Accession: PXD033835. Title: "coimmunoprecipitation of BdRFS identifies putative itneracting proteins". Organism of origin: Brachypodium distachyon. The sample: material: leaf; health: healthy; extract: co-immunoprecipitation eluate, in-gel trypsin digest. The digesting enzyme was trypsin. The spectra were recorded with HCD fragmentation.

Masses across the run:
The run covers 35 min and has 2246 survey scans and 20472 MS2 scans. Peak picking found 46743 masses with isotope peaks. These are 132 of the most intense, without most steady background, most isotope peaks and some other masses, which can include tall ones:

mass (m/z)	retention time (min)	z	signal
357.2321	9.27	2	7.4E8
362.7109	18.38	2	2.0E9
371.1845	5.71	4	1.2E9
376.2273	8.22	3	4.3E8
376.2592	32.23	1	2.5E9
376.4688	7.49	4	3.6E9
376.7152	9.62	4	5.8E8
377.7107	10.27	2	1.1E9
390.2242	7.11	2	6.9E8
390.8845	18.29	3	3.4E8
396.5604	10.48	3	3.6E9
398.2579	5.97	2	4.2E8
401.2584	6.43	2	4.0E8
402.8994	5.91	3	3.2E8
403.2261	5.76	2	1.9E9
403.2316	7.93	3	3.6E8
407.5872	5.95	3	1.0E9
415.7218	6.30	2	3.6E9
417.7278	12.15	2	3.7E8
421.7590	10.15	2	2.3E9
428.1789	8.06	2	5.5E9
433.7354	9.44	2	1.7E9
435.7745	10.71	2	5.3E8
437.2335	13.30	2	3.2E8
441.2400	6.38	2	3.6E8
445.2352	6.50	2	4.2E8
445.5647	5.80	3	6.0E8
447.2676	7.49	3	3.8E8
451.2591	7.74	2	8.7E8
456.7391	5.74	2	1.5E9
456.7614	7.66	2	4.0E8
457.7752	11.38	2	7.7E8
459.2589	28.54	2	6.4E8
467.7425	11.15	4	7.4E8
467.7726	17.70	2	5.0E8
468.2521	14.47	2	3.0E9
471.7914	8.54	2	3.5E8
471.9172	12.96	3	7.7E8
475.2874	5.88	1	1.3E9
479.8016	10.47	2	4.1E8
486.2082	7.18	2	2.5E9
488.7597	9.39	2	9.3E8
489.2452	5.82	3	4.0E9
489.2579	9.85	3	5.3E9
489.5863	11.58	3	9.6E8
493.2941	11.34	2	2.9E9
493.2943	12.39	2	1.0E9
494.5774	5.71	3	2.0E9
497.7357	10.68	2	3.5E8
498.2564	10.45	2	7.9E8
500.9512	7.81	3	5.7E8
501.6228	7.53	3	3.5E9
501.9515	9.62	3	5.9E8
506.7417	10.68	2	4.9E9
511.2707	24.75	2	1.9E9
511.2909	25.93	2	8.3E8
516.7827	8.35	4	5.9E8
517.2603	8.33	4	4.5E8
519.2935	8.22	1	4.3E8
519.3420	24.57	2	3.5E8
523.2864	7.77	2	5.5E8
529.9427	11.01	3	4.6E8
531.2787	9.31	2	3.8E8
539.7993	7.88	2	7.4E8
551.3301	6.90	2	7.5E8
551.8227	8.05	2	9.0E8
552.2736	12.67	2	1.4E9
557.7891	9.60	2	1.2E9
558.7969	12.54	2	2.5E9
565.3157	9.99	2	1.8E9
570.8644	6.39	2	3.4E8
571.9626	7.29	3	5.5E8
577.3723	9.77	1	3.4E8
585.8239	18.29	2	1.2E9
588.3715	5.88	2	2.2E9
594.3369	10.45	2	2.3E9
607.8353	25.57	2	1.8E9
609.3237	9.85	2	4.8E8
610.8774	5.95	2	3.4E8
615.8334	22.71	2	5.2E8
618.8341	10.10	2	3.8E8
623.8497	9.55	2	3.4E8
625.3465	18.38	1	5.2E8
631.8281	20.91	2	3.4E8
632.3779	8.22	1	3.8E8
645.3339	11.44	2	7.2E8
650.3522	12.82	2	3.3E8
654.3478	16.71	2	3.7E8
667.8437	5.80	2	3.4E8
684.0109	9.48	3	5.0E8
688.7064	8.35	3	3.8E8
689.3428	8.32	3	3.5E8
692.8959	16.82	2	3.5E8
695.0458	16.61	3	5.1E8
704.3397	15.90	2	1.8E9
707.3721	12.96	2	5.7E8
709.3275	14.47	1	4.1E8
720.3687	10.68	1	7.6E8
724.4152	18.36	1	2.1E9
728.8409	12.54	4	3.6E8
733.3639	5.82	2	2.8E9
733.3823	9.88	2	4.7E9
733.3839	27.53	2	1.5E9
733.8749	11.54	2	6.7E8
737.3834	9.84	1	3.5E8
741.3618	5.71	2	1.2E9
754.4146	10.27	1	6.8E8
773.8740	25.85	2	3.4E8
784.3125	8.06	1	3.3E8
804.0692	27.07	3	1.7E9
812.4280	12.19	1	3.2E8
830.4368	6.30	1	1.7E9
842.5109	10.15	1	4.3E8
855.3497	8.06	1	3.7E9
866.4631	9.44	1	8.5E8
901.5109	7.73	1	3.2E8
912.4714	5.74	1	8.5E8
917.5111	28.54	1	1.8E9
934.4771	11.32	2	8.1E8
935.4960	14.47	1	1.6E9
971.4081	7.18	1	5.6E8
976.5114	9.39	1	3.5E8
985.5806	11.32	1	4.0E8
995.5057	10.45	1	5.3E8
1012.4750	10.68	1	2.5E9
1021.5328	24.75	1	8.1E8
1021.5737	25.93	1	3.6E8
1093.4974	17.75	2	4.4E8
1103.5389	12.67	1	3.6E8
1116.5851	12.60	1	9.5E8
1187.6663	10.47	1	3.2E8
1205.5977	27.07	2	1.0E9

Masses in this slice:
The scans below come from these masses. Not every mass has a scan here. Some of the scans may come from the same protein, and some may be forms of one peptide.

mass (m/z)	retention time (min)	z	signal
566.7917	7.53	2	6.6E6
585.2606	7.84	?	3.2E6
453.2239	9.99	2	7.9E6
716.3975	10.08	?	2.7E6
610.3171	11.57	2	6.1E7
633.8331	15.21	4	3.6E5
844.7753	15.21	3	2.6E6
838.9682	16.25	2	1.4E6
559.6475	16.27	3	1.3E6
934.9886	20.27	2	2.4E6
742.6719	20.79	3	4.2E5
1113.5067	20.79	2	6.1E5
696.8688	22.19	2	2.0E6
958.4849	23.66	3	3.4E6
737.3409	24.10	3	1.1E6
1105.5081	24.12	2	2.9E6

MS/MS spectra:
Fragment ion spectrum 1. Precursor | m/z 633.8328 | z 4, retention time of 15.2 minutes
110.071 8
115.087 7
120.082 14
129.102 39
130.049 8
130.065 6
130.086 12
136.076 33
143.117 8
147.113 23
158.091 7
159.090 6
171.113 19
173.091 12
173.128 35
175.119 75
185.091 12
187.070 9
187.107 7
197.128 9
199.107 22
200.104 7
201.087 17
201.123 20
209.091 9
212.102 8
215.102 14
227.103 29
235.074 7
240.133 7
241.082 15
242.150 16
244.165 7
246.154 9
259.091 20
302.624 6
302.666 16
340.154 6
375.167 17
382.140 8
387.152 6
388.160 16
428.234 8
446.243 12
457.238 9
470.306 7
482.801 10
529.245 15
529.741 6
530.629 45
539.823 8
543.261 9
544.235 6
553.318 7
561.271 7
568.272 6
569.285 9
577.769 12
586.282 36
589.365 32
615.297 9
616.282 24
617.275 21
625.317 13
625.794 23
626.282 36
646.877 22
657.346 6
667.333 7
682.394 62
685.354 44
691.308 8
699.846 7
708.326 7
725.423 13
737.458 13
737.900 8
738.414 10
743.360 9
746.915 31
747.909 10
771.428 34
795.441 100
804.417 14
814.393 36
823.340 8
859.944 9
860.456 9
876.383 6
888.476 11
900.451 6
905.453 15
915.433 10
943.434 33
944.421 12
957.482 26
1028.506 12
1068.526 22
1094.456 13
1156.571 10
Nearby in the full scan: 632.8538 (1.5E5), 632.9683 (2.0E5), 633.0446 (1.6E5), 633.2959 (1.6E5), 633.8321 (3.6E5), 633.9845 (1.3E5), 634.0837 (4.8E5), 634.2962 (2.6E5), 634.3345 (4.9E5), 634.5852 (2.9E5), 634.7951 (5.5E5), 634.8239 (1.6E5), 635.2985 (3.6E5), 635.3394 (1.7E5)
Interpreted peaks: 175.119 = y1 +R; 470.306 = y4 +PVV; 737.458 = y7 +PAV; 482.801 = y9++ +AR; 539.823 = y10++ +N; 589.365 = y11++ +V; 646.877 = y12++ +D; 682.394 = y13++ +A; 746.915 = y14++ +E; 795.441 = y15++ +P; 530.629 = y15+++; 457.238 = b5; 586.282 = b6 +E; 685.354 = b7 +V; 814.393 = b8 +E; 943.434 = b9 +E; 158.091 = y1-NH3; 737.900 = y14-H2O++; 568.272 = b6-H2O; 667.333 = b7-H2O; 200.104 = internal AAG; 387.152 = internal AGEE
Peptide call: KAAGEEVEEPEADVNARPAVPVVR (confidence 0.99)
From: Rubisco accumulation factor 1 C-terminal domain-containing protein (LOC100844485, I1I4C8)

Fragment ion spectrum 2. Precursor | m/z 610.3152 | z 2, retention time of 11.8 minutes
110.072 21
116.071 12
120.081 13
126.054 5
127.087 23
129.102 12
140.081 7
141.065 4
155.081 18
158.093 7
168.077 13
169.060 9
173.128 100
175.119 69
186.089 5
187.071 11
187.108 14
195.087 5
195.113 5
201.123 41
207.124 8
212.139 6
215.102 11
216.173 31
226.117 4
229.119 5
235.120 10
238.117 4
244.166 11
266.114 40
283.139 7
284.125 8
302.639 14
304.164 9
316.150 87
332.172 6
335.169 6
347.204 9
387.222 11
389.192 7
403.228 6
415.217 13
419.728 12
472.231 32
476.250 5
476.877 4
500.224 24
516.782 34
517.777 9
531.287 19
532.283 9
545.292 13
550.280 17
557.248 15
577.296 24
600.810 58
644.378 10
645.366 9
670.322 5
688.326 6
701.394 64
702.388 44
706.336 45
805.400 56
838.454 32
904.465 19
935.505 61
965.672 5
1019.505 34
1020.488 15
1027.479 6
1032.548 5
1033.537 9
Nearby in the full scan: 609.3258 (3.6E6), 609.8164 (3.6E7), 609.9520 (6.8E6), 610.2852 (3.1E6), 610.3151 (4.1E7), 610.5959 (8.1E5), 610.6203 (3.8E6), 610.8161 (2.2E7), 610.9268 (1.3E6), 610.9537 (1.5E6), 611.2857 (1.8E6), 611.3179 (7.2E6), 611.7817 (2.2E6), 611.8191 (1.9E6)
Interpreted peaks: 175.119 = y1 +R; 347.204 = y3 +TA; 476.250 = y4 +E; 577.296 = y5 +T; 706.336 = y6 +E; 805.400 = y7 +V; 904.465 = y8 +V; 1019.505 = y9 +D; 201.123 = b2 +SL; 316.150 = b3 +D; 415.217 = b4 +V; 158.093 = y1-NH3; 688.326 = y6-H2O; 1027.479 = b10-H2O; 173.128 = a2; 387.222 = a4
Peptide call: SLDVVETETAR (confidence 0.99)
From: Rubisco accumulation factor 1 C-terminal domain-containing protein (LOC100844485, I1I4C8)

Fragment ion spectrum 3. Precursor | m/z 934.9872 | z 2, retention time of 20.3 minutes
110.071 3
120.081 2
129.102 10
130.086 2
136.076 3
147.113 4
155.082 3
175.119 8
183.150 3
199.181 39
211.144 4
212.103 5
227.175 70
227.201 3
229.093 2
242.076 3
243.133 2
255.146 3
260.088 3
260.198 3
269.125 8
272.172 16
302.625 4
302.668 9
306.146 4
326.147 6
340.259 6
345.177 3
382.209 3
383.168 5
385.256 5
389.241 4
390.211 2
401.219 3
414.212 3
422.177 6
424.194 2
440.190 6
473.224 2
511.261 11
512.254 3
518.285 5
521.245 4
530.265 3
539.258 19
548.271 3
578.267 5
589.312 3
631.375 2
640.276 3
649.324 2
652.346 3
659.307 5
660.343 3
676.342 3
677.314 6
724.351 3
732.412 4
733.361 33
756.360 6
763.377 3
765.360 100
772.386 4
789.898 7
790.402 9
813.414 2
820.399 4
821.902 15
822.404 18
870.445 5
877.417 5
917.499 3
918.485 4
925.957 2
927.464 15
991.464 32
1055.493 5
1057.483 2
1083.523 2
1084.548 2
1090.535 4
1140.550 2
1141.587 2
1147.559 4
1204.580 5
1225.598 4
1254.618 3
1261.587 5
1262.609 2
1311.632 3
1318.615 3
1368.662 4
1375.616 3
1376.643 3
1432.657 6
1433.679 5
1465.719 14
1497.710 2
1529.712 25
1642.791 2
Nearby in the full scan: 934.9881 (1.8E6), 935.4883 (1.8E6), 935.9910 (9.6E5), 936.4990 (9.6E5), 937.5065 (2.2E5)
Interpreted peaks: 175.119 = y1 +R; 272.172 = y2 +P; 385.256 = y3 +L; 589.312 = y5 +GM(+15.99); 676.342 = y6 +S; 763.377 = y7 +S; 820.399 = y8 +G; 877.417 = y9 +G; 991.464 = y11 +GG; 1090.535 = y12 +V; 1147.559 = y13 +G; 1204.580 = y14 +G; 1261.587 = y15 +G; 1318.615 = y16 +G; 1432.657 = y18 +GG; 1529.712 = y19 +P; 765.360 = y19++; 1642.791 = y20 +L; 821.902 = y20++; 227.175 = b2 +LI; 340.259 = b3 +L; 255.146 = y2-NH3; 870.445 = y10-CH4SO; 927.464 = y11-CH4SO; 1254.618 = y16-CH4SO; 1311.632 = y17-CH4SO; 1368.662 = y18-CH4SO; 1465.719 = y19-CH4SO; 733.361 = y19-CH4SO++; 756.360 = y19-H2O++; 789.898 = y20-CH4SO++; 199.181 = a2; 155.082 = internal PG; 183.150 = internal LP-CO; 211.144 = internal LP; 212.103 = internal PGG; 229.093 = internal GGGG; 269.125 = internal PGGG; 326.147 = internal PGGGG; 383.168 = internal PGGGGG; 790.402 = y20-CH4SO++ iso1; 822.404 = y20++ iso1
Peptide call: LILPGGGGGGVGGGGSSGM(+15.99)LPR (confidence 0.99)
From: Rubisco accumulation factor 1 C-terminal domain-containing protein (LOC100844485, I1I4C8)

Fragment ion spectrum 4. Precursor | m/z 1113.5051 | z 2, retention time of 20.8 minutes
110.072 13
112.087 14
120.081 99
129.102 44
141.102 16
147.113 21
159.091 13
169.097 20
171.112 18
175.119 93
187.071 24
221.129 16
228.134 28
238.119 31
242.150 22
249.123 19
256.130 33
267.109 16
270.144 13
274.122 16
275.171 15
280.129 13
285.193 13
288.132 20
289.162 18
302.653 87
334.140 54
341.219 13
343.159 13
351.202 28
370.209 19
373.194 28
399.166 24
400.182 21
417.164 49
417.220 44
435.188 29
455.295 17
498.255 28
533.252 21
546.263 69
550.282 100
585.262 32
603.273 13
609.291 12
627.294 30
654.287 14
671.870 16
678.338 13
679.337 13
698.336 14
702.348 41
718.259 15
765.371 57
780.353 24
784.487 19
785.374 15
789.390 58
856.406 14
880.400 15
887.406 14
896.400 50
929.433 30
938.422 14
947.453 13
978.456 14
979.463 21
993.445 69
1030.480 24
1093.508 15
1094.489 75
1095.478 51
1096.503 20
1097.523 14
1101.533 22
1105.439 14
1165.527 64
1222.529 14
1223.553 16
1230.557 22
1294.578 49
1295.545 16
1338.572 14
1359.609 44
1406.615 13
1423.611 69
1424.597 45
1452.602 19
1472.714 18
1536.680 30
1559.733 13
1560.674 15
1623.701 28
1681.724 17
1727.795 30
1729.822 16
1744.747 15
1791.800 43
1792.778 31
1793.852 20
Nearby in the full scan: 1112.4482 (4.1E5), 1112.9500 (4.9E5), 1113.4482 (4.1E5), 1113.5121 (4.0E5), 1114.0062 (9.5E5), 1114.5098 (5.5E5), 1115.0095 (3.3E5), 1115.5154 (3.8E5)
Interpreted peaks: 175.119 = y1 +R; 289.162 = y2 +N; 417.220 = y3 +Q; 546.263 = y4 +E; 702.348 = y6 +GV; 789.390 = y7 +S; 993.445 = y9 +GM(+15.99); 1094.489 = y10 +T; 1165.527 = y11 +A; 1294.578 = y12 +E; 1423.611 = y13 +E; 1536.680 = y14 +I; 1623.701 = y15 +S; 1791.800 = y17 +PA; 896.400 = y17++; 187.071 = b2 +EG; 334.140 = b3 +F; 435.188 = b4 +T; 603.273 = b6 +PA; 1101.533 = y11-CH4SO; 1359.609 = y13-CH4SO; 1559.733 = y15-CH4SO; 887.406 = y17-H2O++; 938.422 = y18-NH3++; 585.262 = b6-H2O; 785.374 = b8-H2O; 238.119 = internal PAS-H2O; 256.130 = internal PAS; 270.144 = internal TPA; 498.255 = internal PASIE; 627.294 = internal PASIEE; 112.087 = imm. R-NH3; 120.081 = imm. F
Peptide call: EGFTPASIEEATGM(+15.99)SGVEQNR (confidence 0.99)
From: Rubisco accumulation factor 1 C-terminal domain-containing protein (LOC100844485, I1I4C8)

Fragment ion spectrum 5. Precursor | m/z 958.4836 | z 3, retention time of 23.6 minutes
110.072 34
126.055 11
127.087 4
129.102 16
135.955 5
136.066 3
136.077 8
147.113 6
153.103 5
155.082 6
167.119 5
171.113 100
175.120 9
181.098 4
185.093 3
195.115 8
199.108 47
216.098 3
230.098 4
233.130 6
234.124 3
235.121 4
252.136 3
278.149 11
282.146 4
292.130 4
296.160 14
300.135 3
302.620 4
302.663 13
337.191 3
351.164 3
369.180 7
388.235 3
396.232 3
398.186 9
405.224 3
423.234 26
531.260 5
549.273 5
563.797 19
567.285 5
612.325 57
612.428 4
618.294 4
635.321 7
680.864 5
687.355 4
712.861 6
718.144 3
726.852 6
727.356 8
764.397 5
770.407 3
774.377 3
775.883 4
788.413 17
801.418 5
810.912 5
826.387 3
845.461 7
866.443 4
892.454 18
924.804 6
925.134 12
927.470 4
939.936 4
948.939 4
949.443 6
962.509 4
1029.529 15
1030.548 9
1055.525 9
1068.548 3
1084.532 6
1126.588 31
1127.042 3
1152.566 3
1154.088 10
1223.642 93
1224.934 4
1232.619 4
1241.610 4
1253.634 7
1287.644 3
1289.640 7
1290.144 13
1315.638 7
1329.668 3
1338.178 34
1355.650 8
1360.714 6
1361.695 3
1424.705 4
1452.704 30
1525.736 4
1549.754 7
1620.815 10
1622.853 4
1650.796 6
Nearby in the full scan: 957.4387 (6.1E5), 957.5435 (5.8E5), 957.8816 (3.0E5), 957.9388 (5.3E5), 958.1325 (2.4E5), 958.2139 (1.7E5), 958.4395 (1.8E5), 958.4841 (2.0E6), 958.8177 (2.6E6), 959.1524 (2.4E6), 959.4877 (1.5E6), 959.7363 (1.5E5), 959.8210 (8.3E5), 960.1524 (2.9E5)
Interpreted peaks: 175.120 = y1 +R; 423.234 = y3 +TF; 635.321 = y5 +PD; 845.461 = y7 +PL; 1029.529 = y9 +PS; 1126.588 = y10 +P; 563.797 = y10++; 1223.642 = y11 +P; 612.325 = y11++; 1360.714 = y12 +H; 680.864 = y12++; 1620.815 = y14 +PY; 810.912 = y14++; 1154.088 = y20++; 1289.640 = y23++ +PSS; 1338.178 = y24++ +P; 892.454 = y24+++; 924.804 = y25+++ +P; 199.108 = b2 +TP; 296.160 = b3 +P; 567.285 = b6 +PSS; 962.509 = b10; 1253.634 = b12 +YQ; 1650.796 = b15 +PYH; 405.224 = y3-H2O; 618.294 = y5-NH3; 866.443 = y15-NH3++; 1068.548 = y18-NH3++; 1232.619 = y22-NH3++; 1329.668 = y24-NH3++; 181.098 = b2-H2O; 278.149 = b3-H2O; 549.273 = b6-H2O; 171.113 = a2; 127.087 = internal PG-CO; 155.082 = internal PG; 167.119 = internal PP-CO; 185.093 = internal PS; 195.115 = internal PP; 235.121 = internal HP; 282.146 = internal PPS; 292.130 = internal YQ; 369.180 = internal PPSS; 398.186 = internal PYH; 110.072 = imm. H; 136.077 = imm. Y; 925.134 = y25+++ iso1; 1290.144 = y23++ iso1
Peptide call: TPPPSSPGQLYQPYHPPPSPLPDTFR (confidence 0.99)
From: Rubisco accumulation factor 1 C-terminal domain-containing protein (LOC100844485, I1I4C8)

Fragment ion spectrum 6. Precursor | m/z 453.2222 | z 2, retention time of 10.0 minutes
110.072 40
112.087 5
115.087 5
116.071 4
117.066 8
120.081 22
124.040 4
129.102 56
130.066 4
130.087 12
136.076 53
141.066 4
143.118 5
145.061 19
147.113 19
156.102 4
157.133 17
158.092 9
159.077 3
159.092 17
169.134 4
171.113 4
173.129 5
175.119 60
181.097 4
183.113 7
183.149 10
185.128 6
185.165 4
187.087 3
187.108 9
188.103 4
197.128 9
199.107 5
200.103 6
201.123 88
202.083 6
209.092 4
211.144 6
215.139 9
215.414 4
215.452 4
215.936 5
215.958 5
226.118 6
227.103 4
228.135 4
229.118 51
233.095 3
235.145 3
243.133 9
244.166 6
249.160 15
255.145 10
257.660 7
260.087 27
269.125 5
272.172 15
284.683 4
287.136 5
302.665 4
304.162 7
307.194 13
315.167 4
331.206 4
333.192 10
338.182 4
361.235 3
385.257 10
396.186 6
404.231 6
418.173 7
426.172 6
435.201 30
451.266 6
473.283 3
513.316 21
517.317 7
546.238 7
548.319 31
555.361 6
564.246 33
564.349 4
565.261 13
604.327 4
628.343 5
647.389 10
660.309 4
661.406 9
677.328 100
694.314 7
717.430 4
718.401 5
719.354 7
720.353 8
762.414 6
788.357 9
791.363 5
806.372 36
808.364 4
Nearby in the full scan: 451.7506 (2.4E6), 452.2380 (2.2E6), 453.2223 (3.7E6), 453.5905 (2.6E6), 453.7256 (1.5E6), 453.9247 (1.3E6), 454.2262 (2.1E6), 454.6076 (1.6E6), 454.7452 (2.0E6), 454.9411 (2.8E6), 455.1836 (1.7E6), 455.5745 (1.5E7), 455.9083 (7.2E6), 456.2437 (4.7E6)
Interpreted peaks: 175.119 = y1 +R; 304.162 = y2 +E; 435.201 = y3 +M; 564.246 = y4 +E; 677.328 = y5 +L; 806.372 = y6 +E; 229.118 = b2 +VE; 158.092 = y1-NH3; 287.136 = y2-NH3; 418.173 = y3-NH3; 546.238 = y4-H2O; 660.309 = y5-NH3; 788.357 = y6-H2O; 201.123 = a2; 112.087 = imm. R-NH3
Peptide call: VELEMER (confidence 0.98)
From: Rubisco accumulation factor 1 C-terminal domain-containing protein (LOC100844485, I1I4C8)
Probable co-eluting peptide: SGDVYIPR (2+), giving 145.061 = b2; 260.087 = b3; 272.172 = y2; 385.257 = y3; 548.319 = y4; 647.389 = y5; 762.414 = y6

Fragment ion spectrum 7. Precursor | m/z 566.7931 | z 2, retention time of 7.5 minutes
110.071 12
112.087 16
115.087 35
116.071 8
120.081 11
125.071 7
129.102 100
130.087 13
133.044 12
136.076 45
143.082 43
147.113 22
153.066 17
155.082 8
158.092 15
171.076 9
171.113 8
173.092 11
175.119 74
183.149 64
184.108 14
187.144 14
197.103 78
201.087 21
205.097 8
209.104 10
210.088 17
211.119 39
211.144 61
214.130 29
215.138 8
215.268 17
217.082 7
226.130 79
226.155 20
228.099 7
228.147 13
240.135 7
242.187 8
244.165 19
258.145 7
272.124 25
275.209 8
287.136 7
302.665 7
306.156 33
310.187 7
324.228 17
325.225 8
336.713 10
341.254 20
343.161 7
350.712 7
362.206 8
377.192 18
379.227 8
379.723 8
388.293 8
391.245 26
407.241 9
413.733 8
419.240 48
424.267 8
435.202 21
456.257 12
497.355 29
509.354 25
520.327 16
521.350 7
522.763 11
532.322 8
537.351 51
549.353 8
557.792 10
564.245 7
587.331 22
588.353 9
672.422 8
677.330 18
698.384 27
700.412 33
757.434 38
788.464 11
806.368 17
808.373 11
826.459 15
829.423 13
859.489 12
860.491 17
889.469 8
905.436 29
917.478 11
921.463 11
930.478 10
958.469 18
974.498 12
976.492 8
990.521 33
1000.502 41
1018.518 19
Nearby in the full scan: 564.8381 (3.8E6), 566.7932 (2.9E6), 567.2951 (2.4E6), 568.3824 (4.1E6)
Against scan 6, the neutral mass is about 227.14 Da heavier. Shared peaks include that scan's y1, y3, y4, y5 and y6. Shifted by that mass: that scan's b2 to 456.257 (b4 here).
Interpreted peaks: 175.119 = y1 +R; 435.202 = y3 +ME; 564.245 = y4 +E; 677.330 = y5 +L; 806.368 = y6 +E; 905.436 = y7 +V; 228.147 = b2 +AR; 456.257 = b4 +VE; 698.384 = b6 +LE; 829.423 = b7 +M; 958.469 = b8 +E; 158.092 = y1-NH3; 287.136 = y2-NH3; 522.763 = y8-NH3++; 211.119 = b2-NH3; 310.187 = b3-NH3; 930.478 = a8; 557.792 = prec-H2O++; 112.087 = imm. R-NH3
Peptide call: ARVELEMER (confidence 0.99)
From: Rubisco accumulation factor 1 C-terminal domain-containing protein (LOC100844485, I1I4C8)

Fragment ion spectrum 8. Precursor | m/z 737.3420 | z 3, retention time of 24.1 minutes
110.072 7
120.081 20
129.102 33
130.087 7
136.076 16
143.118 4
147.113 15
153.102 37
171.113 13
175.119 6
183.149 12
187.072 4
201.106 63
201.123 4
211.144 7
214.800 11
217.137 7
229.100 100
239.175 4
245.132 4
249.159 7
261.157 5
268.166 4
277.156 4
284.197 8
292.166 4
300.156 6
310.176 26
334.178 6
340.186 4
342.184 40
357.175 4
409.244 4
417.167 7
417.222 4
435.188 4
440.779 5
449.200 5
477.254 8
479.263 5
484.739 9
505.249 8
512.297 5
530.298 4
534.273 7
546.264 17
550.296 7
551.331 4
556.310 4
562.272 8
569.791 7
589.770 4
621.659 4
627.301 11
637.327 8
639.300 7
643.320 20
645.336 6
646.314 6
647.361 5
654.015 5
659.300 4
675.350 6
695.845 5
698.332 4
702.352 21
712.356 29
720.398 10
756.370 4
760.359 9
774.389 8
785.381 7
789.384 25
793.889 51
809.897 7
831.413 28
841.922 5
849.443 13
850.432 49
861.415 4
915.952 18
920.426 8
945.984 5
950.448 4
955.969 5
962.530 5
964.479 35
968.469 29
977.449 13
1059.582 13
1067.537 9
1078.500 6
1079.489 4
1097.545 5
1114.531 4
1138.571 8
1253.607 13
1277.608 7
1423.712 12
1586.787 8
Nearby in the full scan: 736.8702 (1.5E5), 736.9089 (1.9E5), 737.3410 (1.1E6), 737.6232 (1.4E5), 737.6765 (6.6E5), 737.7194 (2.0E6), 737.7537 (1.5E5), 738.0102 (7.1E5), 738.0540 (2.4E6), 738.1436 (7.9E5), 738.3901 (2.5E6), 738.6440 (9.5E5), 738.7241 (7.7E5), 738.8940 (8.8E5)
Against scan 4, the neutral mass is about 15.99 Da lighter. Recurring here: that scan's b2, b4, y1, y3, y4, y6 and y7. Shifted by that mass: scan 4's y9 to 977.449, y10 to 1078.500.
Interpreted peaks: 175.119 = y1 +R; 417.222 = y3 +QN; 546.264 = y4 +E; 645.336 = y5 +V; 702.352 = y6 +G; 789.384 = y7 +S; 920.426 = y8 +M; 977.449 = y9 +G; 1078.500 = y10 +T; 187.072 = b2 +EG; 435.188 = b4 +FT; 785.381 = b8-H2O; 120.081 = imm. F
Peptide call: EGFTPASIEEATGMSGVEQNR (confidence 0.90)
From: Rubisco accumulation factor 1 C-terminal domain-containing protein (LOC100844485, I1I4C8)

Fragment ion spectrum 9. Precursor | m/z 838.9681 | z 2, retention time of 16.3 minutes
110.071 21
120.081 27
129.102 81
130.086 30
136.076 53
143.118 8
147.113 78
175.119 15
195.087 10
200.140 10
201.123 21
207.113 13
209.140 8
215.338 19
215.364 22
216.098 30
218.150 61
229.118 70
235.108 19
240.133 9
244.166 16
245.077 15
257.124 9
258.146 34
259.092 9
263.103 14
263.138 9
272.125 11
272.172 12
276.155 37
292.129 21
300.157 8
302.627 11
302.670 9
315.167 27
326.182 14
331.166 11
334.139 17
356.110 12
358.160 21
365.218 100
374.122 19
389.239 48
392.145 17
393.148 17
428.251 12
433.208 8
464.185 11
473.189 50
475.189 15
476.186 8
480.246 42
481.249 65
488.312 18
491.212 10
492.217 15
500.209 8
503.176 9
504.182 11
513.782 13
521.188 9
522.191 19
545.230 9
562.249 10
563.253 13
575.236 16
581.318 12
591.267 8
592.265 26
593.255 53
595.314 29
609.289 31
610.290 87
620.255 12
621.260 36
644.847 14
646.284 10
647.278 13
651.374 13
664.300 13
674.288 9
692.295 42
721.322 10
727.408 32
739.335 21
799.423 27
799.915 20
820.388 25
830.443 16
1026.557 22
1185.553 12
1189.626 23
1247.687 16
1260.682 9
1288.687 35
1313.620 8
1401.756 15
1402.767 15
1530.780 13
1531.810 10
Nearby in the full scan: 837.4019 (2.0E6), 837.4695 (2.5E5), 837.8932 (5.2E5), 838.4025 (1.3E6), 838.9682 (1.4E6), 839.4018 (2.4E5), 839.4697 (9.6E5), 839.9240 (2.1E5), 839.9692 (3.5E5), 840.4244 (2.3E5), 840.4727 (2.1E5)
Interpreted peaks: 147.113 = y1 +K; 276.155 = y2 +E; 389.239 = y3 +L; 488.312 = y4 +V; 651.374 = y5 +Y; 727.408 = b6; 1026.557 = b9 +EGI; 513.782 = b9++; 1189.626 = b10 +Y; 595.314 = b10++; 1288.687 = b11 +V; 644.847 = b11++; 129.102 = y1-H2O; 130.086 = y1-NH3; 258.146 = y2-H2O; 830.443 = prec-NH3++; 300.157 = internal EGI; 136.076 = imm. Y
Peptide call: RKEVVDEGIYVLEK (confidence 0.90)
From: Rubisco accumulation factor 1 C-terminal domain-containing protein (LOC100844485, I1I4C8)

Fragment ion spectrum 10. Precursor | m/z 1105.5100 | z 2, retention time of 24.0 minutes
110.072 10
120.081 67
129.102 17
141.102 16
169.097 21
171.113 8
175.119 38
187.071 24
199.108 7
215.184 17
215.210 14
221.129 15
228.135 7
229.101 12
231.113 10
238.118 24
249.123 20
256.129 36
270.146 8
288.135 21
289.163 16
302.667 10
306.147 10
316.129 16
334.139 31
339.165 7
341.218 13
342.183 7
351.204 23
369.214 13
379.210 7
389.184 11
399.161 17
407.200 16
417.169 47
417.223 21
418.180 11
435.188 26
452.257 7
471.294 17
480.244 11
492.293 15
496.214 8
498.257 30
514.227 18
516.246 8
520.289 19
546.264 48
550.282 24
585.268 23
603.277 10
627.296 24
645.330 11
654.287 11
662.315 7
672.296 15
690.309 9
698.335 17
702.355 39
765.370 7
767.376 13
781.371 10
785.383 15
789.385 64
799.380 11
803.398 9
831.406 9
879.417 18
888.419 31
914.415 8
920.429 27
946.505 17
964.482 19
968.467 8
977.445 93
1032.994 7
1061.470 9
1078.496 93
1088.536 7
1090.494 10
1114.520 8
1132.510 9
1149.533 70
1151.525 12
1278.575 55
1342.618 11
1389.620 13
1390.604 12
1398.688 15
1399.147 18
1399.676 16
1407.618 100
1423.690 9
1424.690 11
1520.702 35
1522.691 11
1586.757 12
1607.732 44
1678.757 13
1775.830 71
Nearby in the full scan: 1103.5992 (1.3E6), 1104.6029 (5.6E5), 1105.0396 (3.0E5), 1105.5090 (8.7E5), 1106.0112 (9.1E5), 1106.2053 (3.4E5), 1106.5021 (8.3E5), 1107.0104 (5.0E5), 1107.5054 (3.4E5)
Same neutral mass as scan 8, at another charge and at about the same time. Recurring here: that scan's y3, y4, y5, y6, y7, y8, y9 and y10.
Interpreted peaks: 175.119 = y1 +R; 289.163 = y2 +N; 417.223 = y3 +Q; 546.264 = y4 +E; 645.330 = y5 +V; 702.355 = y6 +G; 789.385 = y7 +S; 920.429 = y8 +M; 977.445 = y9 +G; 1078.496 = y10 +T; 1149.533 = y11 +A; 1278.575 = y12 +E; 1407.618 = y13 +E; 1520.702 = y14 +I; 1607.732 = y15 +S; 1678.757 = y16 +A; 1775.830 = y17 +P; 888.419 = y17++; 187.071 = b2 +EG; 334.139 = b3 +F; 435.188 = b4 +T; 603.277 = b6 +PA; 690.309 = b7 +S; 803.398 = b8 +I; 1061.470 = b10 +EE; 1132.510 = b11 +A; 1389.620 = y13-H2O; 1390.604 = y13-NH3; 879.417 = y17-H2O++; 316.129 = b3-H2O; 514.227 = b5-H2O; 585.268 = b6-H2O; 672.296 = b7-H2O; 785.383 = b8-H2O; 914.415 = b9-H2O; 1114.520 = b11-H2O; 306.147 = a3; 662.315 = a7; 141.102 = internal PA-CO; 169.097 = internal PA; 171.113 = internal TP-CO; 199.108 = internal TP; 221.129 = internal FT-CO; 231.113 = internal FT-H2O; 238.118 = internal PAS-H2O; 249.123 = internal FT; 256.129 = internal PAS; 270.146 = internal TPA; 369.214 = internal PASI; 498.257 = internal PASIE; 627.296 = internal PASIEE; 120.081 = imm. F
Peptide call: EGFTPASIEEATGMSGVEQNR (confidence 0.99)
From: Rubisco accumulation factor 1 C-terminal domain-containing protein (LOC100844485, I1I4C8)

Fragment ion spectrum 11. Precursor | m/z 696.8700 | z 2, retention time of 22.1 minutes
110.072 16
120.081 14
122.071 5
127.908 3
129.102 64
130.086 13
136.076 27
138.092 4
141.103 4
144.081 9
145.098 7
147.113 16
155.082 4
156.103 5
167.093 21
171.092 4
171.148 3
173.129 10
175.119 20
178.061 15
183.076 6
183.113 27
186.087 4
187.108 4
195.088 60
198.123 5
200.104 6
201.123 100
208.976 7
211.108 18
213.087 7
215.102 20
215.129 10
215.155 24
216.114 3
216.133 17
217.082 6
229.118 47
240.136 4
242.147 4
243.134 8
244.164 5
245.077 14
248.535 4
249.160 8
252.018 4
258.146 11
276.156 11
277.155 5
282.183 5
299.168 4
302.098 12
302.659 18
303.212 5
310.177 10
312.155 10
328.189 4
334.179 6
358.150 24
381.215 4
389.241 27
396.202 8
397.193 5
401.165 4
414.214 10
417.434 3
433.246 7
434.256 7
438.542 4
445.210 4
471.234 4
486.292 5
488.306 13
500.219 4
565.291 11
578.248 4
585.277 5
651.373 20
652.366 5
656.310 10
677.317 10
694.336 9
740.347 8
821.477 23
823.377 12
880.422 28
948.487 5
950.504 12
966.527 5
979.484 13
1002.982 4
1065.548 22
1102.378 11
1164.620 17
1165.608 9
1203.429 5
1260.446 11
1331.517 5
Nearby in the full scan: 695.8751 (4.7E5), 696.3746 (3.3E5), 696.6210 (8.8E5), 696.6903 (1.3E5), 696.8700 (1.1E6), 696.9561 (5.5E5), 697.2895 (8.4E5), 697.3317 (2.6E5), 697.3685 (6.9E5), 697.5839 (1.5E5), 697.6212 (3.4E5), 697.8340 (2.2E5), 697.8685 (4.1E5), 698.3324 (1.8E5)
Against scan 9, the neutral mass is about 284.20 Da lighter. Recurring here: that scan's y1, y2, y3, y4 and y5.
Interpreted peaks: 147.113 = y1 +K; 276.156 = y2 +E; 389.241 = y3 +L; 488.306 = y4 +V; 651.373 = y5 +Y; 821.477 = y7 +GI; 1065.548 = y9 +DE; 1164.620 = y10 +V; 229.118 = b2 +EV; 328.189 = b3 +V; 129.102 = y1-H2O; 130.086 = y1-NH3; 258.146 = y2-H2O; 211.108 = b2-H2O; 310.177 = b3-H2O; 201.123 = a2; 302.098 = internal DEG; 334.179 = internal GIY; 401.165 = internal VDEG; 433.246 = internal GIYV; 136.076 = imm. Y
Peptide call: EVVDEGIYVLEK (confidence 0.99)
From: Rubisco accumulation factor 1 C-terminal domain-containing protein (LOC100844485, I1I4C8)

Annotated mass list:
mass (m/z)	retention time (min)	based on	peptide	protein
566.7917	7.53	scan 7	ARVELEMER	Rubisco accumulation factor 1 C-terminal domain-containing protein (I1I4C8)
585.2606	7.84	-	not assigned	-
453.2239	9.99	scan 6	VELEMER	Rubisco accumulation factor 1 C-terminal domain-containing protein (I1I4C8)
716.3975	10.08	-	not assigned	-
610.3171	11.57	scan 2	SLDVVETETAR	Rubisco accumulation factor 1 C-terminal domain-containing protein (I1I4C8)
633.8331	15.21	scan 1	KAAGEEVEEPEADVNARPAVPVVR	Rubisco accumulation factor 1 C-terminal domain-containing protein (I1I4C8)
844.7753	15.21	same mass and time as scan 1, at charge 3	KAAGEEVEEPEADVNARPAVPVVR	Rubisco accumulation factor 1 C-terminal domain-containing protein (I1I4C8)
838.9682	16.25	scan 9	RKEVVDEGIYVLEK	Rubisco accumulation factor 1 C-terminal domain-containing protein (I1I4C8)
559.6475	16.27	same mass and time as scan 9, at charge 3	RKEVVDEGIYVLEK	Rubisco accumulation factor 1 C-terminal domain-containing protein (I1I4C8)
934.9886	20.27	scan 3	LILPGGGGGGVGGGGSSGM(+15.99)LPR	Rubisco accumulation factor 1 C-terminal domain-containing protein (I1I4C8)
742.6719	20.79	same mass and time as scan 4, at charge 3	EGFTPASIEEATGM(+15.99)SGVEQNR	Rubisco accumulation factor 1 C-terminal domain-containing protein (I1I4C8)
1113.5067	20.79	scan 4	EGFTPASIEEATGM(+15.99)SGVEQNR	Rubisco accumulation factor 1 C-terminal domain-containing protein (I1I4C8)
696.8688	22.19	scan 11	EVVDEGIYVLEK	Rubisco accumulation factor 1 C-terminal domain-containing protein (I1I4C8)
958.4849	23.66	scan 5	TPPPSSPGQLYQPYHPPPSPLPDTFR	Rubisco accumulation factor 1 C-terminal domain-containing protein (I1I4C8)
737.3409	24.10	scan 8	EGFTPASIEEATGMSGVEQNR	Rubisco accumulation factor 1 C-terminal domain-containing protein (I1I4C8)
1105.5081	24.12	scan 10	EGFTPASIEEATGMSGVEQNR	Rubisco accumulation factor 1 C-terminal domain-containing protein (I1I4C8)

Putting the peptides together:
- Scans 1, 2, 3, 4, 5, 6, 7, 8, 9, 10 and 11: 9 peptides of Rubisco accumulation factor 1 C-terminal domain-containing protein (LOC100844485, I1I4C8). These scans cover residues 55-102, 133-153, 269-288, 292-315 and 412-425 of its 469 residues.